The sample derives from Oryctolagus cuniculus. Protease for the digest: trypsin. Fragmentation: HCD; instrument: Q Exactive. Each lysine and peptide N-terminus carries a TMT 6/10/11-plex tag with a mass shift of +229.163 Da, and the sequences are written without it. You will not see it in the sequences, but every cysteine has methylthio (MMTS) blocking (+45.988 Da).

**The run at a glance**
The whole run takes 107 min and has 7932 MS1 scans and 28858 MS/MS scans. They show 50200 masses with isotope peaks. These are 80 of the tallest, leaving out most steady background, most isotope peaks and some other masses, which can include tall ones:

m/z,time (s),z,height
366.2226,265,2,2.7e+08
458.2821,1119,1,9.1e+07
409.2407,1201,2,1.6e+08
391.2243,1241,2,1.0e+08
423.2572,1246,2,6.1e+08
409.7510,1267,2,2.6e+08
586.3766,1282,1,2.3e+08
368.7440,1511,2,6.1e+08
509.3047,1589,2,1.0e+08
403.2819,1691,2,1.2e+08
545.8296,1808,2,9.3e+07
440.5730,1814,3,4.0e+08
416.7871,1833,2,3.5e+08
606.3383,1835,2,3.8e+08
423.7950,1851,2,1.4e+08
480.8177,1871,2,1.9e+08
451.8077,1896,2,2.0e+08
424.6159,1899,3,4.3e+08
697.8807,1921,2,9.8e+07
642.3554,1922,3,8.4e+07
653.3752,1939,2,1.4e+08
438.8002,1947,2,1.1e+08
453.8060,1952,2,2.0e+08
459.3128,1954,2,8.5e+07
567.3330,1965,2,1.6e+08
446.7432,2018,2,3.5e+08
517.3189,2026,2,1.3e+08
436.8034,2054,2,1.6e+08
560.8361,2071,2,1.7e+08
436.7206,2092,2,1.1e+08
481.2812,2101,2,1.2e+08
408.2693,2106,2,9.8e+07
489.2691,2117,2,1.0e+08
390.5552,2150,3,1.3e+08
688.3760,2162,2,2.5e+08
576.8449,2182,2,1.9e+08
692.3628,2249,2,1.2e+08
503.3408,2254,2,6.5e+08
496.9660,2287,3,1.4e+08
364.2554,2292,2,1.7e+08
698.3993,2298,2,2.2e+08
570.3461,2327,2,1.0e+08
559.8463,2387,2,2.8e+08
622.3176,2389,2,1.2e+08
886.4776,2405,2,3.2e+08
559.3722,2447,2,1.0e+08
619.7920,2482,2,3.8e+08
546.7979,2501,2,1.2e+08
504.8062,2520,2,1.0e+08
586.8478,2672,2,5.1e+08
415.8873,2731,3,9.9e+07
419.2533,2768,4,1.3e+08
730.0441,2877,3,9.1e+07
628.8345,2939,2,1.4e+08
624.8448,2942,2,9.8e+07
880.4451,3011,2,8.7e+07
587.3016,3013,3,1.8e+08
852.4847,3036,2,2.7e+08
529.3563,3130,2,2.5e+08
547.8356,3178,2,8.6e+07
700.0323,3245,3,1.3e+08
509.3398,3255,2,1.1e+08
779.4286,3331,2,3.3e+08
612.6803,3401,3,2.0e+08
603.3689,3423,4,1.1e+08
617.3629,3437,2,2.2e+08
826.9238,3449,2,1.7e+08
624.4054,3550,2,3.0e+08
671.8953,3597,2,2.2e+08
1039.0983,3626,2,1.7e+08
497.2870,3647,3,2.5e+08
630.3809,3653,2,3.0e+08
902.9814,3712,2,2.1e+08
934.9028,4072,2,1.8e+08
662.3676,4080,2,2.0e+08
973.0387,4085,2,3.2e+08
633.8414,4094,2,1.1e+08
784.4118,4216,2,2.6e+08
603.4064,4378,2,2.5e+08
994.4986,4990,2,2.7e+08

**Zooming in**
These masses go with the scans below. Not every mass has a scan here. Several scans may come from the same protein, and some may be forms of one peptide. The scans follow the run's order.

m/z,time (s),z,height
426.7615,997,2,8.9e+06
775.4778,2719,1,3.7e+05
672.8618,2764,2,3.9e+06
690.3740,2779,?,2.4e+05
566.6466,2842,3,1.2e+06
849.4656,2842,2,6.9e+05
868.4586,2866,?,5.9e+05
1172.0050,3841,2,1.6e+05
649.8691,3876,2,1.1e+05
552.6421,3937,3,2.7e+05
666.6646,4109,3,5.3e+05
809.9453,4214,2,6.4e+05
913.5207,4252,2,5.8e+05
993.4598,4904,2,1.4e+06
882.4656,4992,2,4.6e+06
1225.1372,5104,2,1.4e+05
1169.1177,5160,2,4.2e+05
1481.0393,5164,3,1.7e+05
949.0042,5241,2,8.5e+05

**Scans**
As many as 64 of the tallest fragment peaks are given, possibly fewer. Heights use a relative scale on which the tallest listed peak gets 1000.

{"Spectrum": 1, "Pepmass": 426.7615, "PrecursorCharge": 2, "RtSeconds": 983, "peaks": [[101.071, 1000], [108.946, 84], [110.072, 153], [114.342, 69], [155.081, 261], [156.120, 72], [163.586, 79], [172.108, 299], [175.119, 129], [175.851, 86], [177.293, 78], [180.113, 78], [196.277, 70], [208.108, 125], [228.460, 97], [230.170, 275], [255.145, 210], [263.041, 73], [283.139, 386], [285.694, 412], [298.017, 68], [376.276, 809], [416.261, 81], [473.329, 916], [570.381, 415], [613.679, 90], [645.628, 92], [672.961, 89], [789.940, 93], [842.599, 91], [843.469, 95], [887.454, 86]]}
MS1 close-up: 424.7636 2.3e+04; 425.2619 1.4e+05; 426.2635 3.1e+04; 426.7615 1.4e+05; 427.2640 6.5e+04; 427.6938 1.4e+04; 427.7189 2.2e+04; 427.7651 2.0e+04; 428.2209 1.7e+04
Annotated peaks: nothing assigned
Best hit: no reliable match

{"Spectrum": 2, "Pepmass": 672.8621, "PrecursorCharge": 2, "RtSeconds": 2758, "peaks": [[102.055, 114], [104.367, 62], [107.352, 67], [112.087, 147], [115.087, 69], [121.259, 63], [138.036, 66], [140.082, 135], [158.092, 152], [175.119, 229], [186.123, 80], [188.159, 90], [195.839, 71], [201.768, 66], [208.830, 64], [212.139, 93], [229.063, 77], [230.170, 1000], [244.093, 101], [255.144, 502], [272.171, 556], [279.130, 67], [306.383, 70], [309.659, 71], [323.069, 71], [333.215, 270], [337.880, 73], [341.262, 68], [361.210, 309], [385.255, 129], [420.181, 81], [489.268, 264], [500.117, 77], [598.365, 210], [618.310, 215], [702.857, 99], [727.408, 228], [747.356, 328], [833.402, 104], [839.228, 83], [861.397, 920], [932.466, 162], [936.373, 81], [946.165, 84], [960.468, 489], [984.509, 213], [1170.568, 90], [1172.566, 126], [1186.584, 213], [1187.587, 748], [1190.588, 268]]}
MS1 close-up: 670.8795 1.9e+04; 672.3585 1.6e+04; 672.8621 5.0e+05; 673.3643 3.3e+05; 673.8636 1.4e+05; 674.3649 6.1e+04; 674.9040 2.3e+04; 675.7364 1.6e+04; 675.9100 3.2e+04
Annotated peaks: 175.119: y1 +R | 272.171: y2 +P | 385.255: y3 +I | 598.365: y5 +NV | 727.408: y6 +E | 984.509: y8 +QE | 361.210: b1 +M | 489.268: b2 +Q | 618.310: b3 +E | 747.356: b4 +E | 861.397: b5 +N | 960.468: b6 +V | 158.092: y1-NH3 | 255.144: y2-NH3 | 333.215: a1 | 833.402: a5 | 932.466: a6 | 244.093: int. EN | 102.055: imm. E | 112.087: imm. R-NH3 | 230.170: tag ion
Best hit: MQEENVIPR
Assignment confidence: 99%

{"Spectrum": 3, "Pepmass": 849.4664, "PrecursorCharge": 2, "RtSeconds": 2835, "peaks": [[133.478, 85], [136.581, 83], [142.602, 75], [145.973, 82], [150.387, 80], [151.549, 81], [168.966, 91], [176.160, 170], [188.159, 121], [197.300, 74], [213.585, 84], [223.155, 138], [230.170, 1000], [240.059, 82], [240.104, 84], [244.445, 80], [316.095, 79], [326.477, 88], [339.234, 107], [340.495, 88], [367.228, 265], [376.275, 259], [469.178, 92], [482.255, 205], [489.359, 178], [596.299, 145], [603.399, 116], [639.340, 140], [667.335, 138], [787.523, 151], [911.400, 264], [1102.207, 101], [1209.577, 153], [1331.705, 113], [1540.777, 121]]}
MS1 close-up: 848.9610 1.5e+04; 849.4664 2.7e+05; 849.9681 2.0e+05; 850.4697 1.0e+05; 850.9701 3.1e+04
Annotated peaks: 376.275: y1 +K | 489.359: y2 +L | 603.399: y3 +N | 787.523: y5 +AL | 1331.705: y10 | 367.228: b1 +H | 482.255: b2 +D | 596.299: b3 +N | 667.335: b4 +A | 911.400: b6 +ED | 1209.577: b9 +ALN | 339.234: a1 | 639.340: a4 | 230.170: tag ion
Best hit: HDNAEDALNLK
Assignment confidence: 99%

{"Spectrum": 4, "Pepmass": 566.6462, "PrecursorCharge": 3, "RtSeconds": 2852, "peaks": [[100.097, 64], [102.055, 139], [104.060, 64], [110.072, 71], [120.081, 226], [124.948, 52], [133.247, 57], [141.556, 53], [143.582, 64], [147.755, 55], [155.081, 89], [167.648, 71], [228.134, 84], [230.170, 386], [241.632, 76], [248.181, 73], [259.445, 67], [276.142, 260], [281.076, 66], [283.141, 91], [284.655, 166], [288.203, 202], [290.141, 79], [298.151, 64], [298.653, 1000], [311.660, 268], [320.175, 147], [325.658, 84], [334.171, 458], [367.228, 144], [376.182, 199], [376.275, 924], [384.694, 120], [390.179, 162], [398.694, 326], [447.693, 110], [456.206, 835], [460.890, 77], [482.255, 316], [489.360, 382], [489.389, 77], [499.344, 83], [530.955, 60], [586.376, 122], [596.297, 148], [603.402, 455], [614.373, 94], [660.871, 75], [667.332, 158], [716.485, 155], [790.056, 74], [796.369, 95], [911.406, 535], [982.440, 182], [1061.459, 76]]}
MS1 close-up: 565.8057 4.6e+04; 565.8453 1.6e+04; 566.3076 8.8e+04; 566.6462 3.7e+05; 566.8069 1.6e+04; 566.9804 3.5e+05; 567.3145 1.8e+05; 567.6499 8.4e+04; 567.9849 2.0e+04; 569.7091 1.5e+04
Same neutral mass as scan 3, in a different charge state and at about the same time. Shared peaks include scan 3's b1, b2, b3, b4, b6, y1, y2 and y3.
Annotated peaks: 376.275: y1 +K | 489.360: y2 +L | 603.402: y3 +N | 716.485: y4 +L | 367.228: b1 +H | 482.255: b2 +D | 241.632: b2++ | 596.297: b3 +N | 298.653: b3++ | 667.332: b4 +A | 334.171: b4++ | 398.694: b5++ +E | 911.406: b6 +D | 456.206: b6++ | 982.440: b7 +A | 586.376: y3-NH3 | 290.141: b3-NH3++ | 325.658: b4-NH3++ | 390.179: b5-NH3++ | 447.693: b6-NH3++ | 228.134: int. LN | 102.055: imm. E | 110.072: imm. H | 230.170: tag ion
Best hit: HDNAEDALNLK
Assignment confidence: 99%

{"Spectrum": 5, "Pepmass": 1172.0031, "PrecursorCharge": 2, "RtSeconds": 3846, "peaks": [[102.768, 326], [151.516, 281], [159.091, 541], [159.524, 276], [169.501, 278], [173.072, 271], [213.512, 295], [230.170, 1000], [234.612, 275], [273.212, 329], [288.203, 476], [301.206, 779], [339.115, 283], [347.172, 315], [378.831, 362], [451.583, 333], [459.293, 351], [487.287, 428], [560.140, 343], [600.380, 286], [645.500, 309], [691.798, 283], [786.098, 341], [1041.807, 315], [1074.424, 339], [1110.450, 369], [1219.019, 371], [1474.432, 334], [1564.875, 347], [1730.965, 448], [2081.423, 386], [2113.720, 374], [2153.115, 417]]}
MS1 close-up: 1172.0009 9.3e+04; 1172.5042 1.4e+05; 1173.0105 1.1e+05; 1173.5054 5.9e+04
Annotated peaks: 288.203: y2 +LR | 301.206: b1 +A | 487.287: b2 +W | 1110.450: b8 | 273.212: a1 | 459.293: a2 | 159.091: imm. W | 230.170: tag ion
Best hit: AWSTGNCDSGGDEWGQELR
Assignment confidence: 60%

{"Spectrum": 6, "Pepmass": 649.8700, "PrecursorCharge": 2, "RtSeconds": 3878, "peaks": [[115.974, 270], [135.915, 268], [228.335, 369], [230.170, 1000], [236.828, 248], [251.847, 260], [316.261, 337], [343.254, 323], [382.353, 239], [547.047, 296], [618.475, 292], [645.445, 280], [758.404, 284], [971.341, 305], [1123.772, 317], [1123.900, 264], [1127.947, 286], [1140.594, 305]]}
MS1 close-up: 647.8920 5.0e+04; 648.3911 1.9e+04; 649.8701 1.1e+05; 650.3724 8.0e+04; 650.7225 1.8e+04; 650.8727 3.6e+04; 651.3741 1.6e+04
Annotated peaks: nothing assigned
Best hit: no confident match

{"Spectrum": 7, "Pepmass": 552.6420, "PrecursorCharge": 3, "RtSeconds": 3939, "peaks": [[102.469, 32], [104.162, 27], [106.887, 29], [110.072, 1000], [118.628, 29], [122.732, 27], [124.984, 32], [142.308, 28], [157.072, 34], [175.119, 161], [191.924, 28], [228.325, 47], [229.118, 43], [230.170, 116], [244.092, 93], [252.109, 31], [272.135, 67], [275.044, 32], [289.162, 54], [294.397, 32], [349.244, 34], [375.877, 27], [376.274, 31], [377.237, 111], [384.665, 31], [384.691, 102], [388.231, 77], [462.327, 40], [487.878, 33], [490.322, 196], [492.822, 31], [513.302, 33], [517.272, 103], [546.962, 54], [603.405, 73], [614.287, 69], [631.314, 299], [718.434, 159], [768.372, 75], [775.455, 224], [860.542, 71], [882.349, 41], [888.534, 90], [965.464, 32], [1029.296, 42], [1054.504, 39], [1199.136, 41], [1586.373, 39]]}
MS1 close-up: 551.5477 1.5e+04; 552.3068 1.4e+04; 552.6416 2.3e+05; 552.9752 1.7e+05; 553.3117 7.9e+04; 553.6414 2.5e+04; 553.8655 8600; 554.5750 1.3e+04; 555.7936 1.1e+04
Annotated peaks: 175.119: y1 +R | 289.162: y2 +N | 388.231: y3 +V | 517.272: y4 +E | 631.314: y5 +N | 768.372: y6 +H | 384.691: y6++ | 377.237: b1 +F | 490.322: b2 +L | 603.405: b3 +L | 718.434: b4 +D | 775.455: b5 +G | 888.534: b6 +L | 513.302: b7++ +H | 272.135: y2-NH3 | 614.287: y5-NH3 | 349.244: a1 | 462.327: a2 | 860.542: a6 | 546.962: parent-NH3+++ | 229.118: int. LD | 244.092: int. NE | 252.109: int. HN | 110.072: imm. H | 230.170: tag ion
Best hit: FLLDGLHNEVNR
Assignment confidence: 99%

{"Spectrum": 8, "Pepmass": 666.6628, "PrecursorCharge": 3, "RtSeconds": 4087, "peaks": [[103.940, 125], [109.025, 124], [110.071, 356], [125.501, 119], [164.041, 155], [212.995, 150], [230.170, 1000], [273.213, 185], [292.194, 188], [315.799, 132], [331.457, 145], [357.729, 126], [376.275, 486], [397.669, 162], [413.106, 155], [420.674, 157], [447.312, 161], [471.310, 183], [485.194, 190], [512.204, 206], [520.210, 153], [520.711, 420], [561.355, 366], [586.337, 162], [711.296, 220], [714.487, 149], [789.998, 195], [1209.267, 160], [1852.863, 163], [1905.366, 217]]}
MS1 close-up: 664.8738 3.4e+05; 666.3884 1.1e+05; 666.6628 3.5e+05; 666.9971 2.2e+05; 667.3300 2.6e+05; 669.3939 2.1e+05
Annotated peaks: nothing assigned
Best hit: unidentified

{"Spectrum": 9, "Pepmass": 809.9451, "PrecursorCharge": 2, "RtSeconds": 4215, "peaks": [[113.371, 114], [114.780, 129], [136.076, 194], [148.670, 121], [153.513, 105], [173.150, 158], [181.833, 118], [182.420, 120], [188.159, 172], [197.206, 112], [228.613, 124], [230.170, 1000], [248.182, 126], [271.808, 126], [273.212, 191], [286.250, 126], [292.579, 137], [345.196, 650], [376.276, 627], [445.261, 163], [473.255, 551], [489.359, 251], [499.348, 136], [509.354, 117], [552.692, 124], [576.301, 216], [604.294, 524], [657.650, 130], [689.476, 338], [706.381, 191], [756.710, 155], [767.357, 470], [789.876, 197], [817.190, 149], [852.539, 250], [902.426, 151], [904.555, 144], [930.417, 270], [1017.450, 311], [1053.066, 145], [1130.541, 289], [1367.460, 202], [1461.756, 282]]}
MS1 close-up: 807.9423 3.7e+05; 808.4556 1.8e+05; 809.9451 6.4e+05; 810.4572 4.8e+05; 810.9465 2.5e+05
Annotated peaks: 376.276: y1 +K | 489.359: y2 +L | 689.476: y4 +SL | 852.539: y5 +Y | 345.196: b1 +D | 473.255: b2 +Q | 604.294: b3 +M | 767.357: b4 +Y | 930.417: b5 +Y | 1017.450: b6 +S | 1130.541: b7 +L | 445.261: a2 | 576.301: a3 | 902.426: a5 | 136.076: imm. Y | 230.170: tag ion
Best hit: DQMYYSLLK
Assignment confidence: 90%

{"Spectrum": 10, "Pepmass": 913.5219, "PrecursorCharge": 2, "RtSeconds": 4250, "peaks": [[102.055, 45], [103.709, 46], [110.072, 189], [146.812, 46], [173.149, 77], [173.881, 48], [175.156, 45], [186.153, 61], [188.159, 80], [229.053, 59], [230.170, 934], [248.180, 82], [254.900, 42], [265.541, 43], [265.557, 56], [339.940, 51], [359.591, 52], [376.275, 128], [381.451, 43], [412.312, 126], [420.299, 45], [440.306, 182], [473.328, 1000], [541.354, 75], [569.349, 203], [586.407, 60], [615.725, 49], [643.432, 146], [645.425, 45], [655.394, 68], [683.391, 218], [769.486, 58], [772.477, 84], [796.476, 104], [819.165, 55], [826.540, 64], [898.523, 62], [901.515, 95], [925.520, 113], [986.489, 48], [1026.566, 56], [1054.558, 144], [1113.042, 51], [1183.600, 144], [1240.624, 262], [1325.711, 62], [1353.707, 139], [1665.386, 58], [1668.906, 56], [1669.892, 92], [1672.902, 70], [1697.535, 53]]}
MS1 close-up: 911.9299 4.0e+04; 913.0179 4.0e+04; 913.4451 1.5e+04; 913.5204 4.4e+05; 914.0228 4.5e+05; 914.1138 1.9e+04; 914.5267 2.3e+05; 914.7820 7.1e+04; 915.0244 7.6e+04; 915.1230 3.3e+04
Annotated peaks: 376.275: y1 +K | 473.328: y2 +P | 586.407: y3 +L | 643.432: y4 +G | 772.477: y5 +E | 901.515: y6 +E | 440.306: b2 +PL | 569.349: b3 +E | 683.391: b4 +N | 796.476: b5 +L | 925.520: b6 +E | 1054.558: b7 +E | 1183.600: b8 +E | 1240.624: b9 +G | 1353.707: b10 +L | 412.312: a2 | 541.354: a3 | 655.394: a4 | 1026.566: a7 | 1325.711: a10 | 102.055: imm. E | 230.170: tag ion
Best hit: PLENLEEEGLPK
Assignment confidence: 99%

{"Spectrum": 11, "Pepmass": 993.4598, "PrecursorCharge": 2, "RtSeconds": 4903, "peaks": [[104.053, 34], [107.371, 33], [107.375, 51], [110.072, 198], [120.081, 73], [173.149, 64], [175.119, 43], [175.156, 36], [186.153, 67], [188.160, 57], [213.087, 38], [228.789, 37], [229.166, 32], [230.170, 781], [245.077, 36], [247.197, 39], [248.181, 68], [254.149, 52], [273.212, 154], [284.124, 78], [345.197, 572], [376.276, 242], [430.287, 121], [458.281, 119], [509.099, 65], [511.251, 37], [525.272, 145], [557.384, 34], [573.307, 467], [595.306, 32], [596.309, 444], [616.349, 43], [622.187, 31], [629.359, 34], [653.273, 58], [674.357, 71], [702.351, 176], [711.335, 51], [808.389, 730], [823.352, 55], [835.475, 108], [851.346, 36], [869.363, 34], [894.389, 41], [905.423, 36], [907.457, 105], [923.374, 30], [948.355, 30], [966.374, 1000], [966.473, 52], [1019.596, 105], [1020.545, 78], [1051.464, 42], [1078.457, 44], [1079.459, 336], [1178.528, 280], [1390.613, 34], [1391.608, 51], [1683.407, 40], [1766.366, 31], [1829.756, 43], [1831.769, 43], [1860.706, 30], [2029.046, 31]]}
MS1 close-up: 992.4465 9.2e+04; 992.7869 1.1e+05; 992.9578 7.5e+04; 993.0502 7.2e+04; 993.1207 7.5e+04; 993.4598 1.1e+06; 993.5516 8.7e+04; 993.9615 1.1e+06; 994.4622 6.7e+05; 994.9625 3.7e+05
Annotated peaks: 376.276: y1 +K | 525.272: y2 +C | 596.309: y3 +A | 711.335: y4 +D | 808.389: y5 +P | 907.457: y6 +V | 1020.545: y7 +I | 345.197: b1 +D | 458.281: b2 +I | 573.307: b3 +D | 702.351: b4 +E | 851.346: b5 +C | 966.374: b6 +D | 1079.459: b7 +I | 1178.528: b8 +V | 1390.613: b10 +PD | 948.355: b6-H2O | 430.287: a2 | 674.357: a4 | 823.352: a5 | 1051.464: a7 | 213.087: int. PD | 245.077: int. DE | 284.124: int. PDA | 509.099: int. DECD | 230.170: tag ion | 1391.608: b10 isotope
Best hit: DIDECDIVPDACK
Assignment confidence: 99%

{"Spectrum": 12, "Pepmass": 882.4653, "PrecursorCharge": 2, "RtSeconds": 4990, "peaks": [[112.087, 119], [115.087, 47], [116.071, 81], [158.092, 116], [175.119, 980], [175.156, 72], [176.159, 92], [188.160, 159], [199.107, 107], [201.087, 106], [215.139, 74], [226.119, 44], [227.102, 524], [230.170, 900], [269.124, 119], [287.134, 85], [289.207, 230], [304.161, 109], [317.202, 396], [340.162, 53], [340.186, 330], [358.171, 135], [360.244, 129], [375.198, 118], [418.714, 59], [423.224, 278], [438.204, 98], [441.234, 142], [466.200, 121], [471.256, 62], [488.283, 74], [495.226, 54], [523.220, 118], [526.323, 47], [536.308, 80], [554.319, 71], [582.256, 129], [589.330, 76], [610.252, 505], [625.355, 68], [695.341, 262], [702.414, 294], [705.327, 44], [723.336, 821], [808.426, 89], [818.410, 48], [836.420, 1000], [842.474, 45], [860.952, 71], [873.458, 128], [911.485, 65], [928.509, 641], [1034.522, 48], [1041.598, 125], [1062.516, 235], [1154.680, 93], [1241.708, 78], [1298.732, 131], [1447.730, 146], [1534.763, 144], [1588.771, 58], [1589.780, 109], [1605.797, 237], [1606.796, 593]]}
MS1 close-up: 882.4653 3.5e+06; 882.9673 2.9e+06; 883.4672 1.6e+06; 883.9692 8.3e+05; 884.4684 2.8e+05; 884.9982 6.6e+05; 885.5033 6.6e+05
Annotated peaks: 175.119: y1 +R | 304.161: y2 +E | 375.198: y3 +A | 488.283: y4 +L | 589.330: y5 +T | 702.414: y6 +L | 928.509: y8 +PE | 1041.598: y9 +L | 1154.680: y10 +L | 1241.708: y11 +S | 1298.732: y12 +G | 1447.730: y13 +C | 317.202: b1 +S | 466.200: b2 +C | 523.220: b3 +G | 610.252: b4 +S | 723.336: b5 +L | 836.420: b6 +L | 1062.516: b8 +PE | 158.092: y1-NH3 | 287.134: y2-NH3 | 358.171: y3-NH3 | 471.256: y4-NH3 | 911.485: y8-NH3 | 705.327: b5-H2O | 818.410: b6-H2O | 289.207: a1 | 438.204: a2 | 495.226: a3 | 582.256: a4 | 695.341: a5 | 808.426: a6 | 1034.522: a8 | 873.458: parent-H2O++ | 199.107: int. PE-CO | 201.087: int. AE | 215.139: int. LT | 227.102: int. PE | 340.186: int. LPE | 441.234: int. PELT | 554.319: int. PELTL | 625.355: int. PELTLA | 112.087: imm. R-NH3 | 230.170: tag ion
Best hit: SCGSLLPELTLAER
Assignment confidence: 99%

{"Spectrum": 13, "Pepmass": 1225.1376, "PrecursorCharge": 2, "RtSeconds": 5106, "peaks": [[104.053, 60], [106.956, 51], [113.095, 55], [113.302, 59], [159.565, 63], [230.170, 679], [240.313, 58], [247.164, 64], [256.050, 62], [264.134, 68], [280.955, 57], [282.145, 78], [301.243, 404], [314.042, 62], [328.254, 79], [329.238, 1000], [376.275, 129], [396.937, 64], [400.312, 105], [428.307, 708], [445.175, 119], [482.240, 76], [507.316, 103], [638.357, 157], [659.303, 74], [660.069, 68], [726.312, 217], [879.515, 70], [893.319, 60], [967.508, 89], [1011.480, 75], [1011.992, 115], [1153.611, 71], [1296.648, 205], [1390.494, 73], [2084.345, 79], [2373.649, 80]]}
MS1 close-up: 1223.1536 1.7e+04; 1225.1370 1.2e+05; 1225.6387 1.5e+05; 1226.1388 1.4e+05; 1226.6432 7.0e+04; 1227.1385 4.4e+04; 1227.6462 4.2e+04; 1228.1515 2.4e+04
Annotated peaks: 376.275: y1 +K | 507.316: y2 +M | 638.357: y3 +M | 967.508: y6 +LTD | 1296.648: y9 +PTM | 1011.480: y16++ | 329.238: b1 +V | 428.307: b2 +V | 1153.611: b9 | 301.243: a1 | 400.312: a2 | 264.134: int. PPS-H2O | 282.145: int. PPS | 445.175: int. PMTD | 659.303: int. PTMLTD | 104.053: imm. M | 230.170: tag ion
Best hit: VVPPSPMTDPTMLTDMMK
Assignment confidence: 90%

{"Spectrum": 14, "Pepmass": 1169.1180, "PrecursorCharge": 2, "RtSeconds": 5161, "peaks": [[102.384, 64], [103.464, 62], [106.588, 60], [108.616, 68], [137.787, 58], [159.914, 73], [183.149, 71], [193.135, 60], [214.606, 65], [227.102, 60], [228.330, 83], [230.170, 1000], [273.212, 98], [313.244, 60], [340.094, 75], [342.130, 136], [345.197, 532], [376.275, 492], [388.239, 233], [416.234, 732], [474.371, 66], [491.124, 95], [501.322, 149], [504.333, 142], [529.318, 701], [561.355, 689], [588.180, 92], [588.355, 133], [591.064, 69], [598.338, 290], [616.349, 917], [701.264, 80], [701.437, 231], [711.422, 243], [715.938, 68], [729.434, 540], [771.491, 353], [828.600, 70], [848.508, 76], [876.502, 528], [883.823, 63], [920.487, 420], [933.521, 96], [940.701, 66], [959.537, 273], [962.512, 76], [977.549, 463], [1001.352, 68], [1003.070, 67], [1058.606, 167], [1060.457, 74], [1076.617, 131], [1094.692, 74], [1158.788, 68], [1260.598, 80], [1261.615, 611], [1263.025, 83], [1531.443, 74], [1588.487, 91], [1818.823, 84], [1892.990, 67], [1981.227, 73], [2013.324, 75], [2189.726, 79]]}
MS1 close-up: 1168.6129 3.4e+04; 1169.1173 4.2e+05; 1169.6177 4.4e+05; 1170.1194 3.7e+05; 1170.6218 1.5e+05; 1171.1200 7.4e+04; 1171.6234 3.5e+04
Annotated peaks: 376.275: y1 +K | 504.333: y2 +Q | 561.355: y3 +G | 771.491: y5 +PI | 920.487: y6 +C | 1261.615: y9 +PED | 345.197: b1 +D | 416.234: b2 +A | 529.318: b3 +L | 616.349: b4 +S | 729.434: b5 +L | 876.502: b6 +F | 977.549: b7 +T | 1076.617: b8 +V | 598.338: b4-H2O | 711.422: b5-H2O | 959.537: b7-H2O | 1058.606: b8-H2O | 388.239: a2 | 501.322: a3 | 588.355: a4 | 701.437: a5 | 848.508: a6 | 227.102: int. PE | 342.130: int. PED | 491.124: int. PEDC | 588.180: int. PEDCP | 701.264: int. PEDCPI | 230.170: tag ion
Best hit: DALSLFTVPEDCPIGQK
Assignment confidence: 99%

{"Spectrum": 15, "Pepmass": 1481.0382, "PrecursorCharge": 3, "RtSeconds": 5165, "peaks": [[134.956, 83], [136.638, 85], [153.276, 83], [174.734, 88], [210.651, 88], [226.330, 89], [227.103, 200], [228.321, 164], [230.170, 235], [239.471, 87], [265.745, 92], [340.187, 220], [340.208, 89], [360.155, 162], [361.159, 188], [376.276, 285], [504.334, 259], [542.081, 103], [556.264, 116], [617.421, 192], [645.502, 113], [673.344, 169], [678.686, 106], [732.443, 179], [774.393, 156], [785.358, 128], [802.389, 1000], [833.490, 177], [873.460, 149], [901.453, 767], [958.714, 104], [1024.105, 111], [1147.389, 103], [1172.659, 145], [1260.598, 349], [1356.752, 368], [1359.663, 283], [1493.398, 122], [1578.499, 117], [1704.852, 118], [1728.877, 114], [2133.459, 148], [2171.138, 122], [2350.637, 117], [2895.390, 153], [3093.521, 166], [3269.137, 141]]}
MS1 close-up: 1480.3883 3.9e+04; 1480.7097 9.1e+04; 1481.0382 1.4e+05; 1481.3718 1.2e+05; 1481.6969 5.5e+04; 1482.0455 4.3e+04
Annotated peaks: 376.276: y1 +K | 504.334: y2 +Q | 617.421: y3 +I | 732.443: y4 +D | 833.490: y5 +T | 1172.659: y8 +PLE | 1356.752: y10 +PS | 1704.852: y14 | 673.344: b4 | 802.389: b5 +E | 901.453: b6 +V | 1260.598: b9 +PFD | 1359.663: b10 +V | 785.358: b5-NH3 | 774.393: a5 | 873.460: a6 | 227.103: int. PE | 340.187: int. PEL | 360.155: int. PFD | 230.170: tag ion
Best hit: NSNQEVPFDVPELWCEDEAGSLSSSSPSPLETDIQK picked at isotope +2
Assignment confidence: 90%

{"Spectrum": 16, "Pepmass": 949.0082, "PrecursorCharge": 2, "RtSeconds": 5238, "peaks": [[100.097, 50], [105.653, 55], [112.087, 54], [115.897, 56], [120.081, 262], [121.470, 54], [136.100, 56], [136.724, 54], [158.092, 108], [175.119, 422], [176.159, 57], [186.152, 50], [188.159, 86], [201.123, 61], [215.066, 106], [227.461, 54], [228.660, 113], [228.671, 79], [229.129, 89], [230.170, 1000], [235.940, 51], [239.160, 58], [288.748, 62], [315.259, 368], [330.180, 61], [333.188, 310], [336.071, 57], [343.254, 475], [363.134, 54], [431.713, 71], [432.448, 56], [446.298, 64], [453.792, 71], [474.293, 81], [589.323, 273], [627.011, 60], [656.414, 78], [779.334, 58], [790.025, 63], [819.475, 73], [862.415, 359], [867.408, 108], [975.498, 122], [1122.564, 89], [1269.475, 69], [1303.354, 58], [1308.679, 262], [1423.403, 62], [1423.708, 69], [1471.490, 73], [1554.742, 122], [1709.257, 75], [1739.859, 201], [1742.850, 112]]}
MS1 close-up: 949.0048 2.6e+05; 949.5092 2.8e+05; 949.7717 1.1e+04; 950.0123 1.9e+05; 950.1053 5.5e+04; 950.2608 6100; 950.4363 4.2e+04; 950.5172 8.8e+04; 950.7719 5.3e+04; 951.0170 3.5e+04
Annotated peaks: 175.119: y1 +R | 333.188: y3 +SA | 1308.679: y12 | 1423.708: y13 +D | 1554.742: y14 +M | 343.254: b1 +L | 474.293: b2 +M | 589.323: b3 +D | 862.415: b6 +GSE | 975.498: b7 +I | 1122.564: b8 +F | 158.092: y1-NH3 | 229.129: y2-NH3 | 315.259: a1 | 446.298: a2 | 201.123: int. SL | 112.087: imm. R-NH3 | 120.081: imm. F | 230.170: tag ion
Best hit: LMDGSEIFSLLESAR
Assignment confidence: 90%

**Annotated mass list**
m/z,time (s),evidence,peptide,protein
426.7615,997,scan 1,no label,-
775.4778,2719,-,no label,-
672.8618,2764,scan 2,MQEENVIPR,LRPPRC
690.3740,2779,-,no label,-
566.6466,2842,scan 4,HDNAEDALNLK,LRPPRC
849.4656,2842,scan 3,HDNAEDALNLK,LRPPRC
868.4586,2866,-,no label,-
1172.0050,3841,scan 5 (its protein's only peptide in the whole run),AWSTGNCDSGGDEWGQELR (uncertain),"CPPED1, if the peptide is right (rests on one peptide)"
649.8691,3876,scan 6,no label,-
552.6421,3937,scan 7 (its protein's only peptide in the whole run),FLLDGLHNEVNR,USP2 (rests on one peptide)
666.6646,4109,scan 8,no label,-
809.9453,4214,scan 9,DQMYYSLLK,LRPPRC
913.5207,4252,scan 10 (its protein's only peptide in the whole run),PLENLEEEGLPK,PSMD6 (rests on one peptide)
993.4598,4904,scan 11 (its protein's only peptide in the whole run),DIDECDIVPDACK,EFEMP1 (rests on one peptide)
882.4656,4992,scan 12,SCGSLLPELTLAER,LRPPRC
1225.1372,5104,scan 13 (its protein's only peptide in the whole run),VVPPSPMTDPTMLTDMMK,ER membrane protein complex subunit 3 (G1SLJ9) (rests on one peptide)
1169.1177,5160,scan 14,DALSLFTVPEDCPIGQK,AMPD3
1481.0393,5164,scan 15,NSNQEVPFDVPELWCEDEAGSLSSSSPSPLETDIQK picked at isotope +2,LRPPRC
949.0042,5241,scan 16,LMDGSEIFSLLESAR,EPB41L3

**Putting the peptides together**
- Scans 2, 3, 4, 9, 12 and 15: 5 peptides of Leucine-rich PPR motif-containing protein, mitochondrial (LRPPRC, G1T8M9). These scans cover residues 193-206, 788-798, 1019-1027, 1045-1053 and 1066-1101 of its 1457 residues.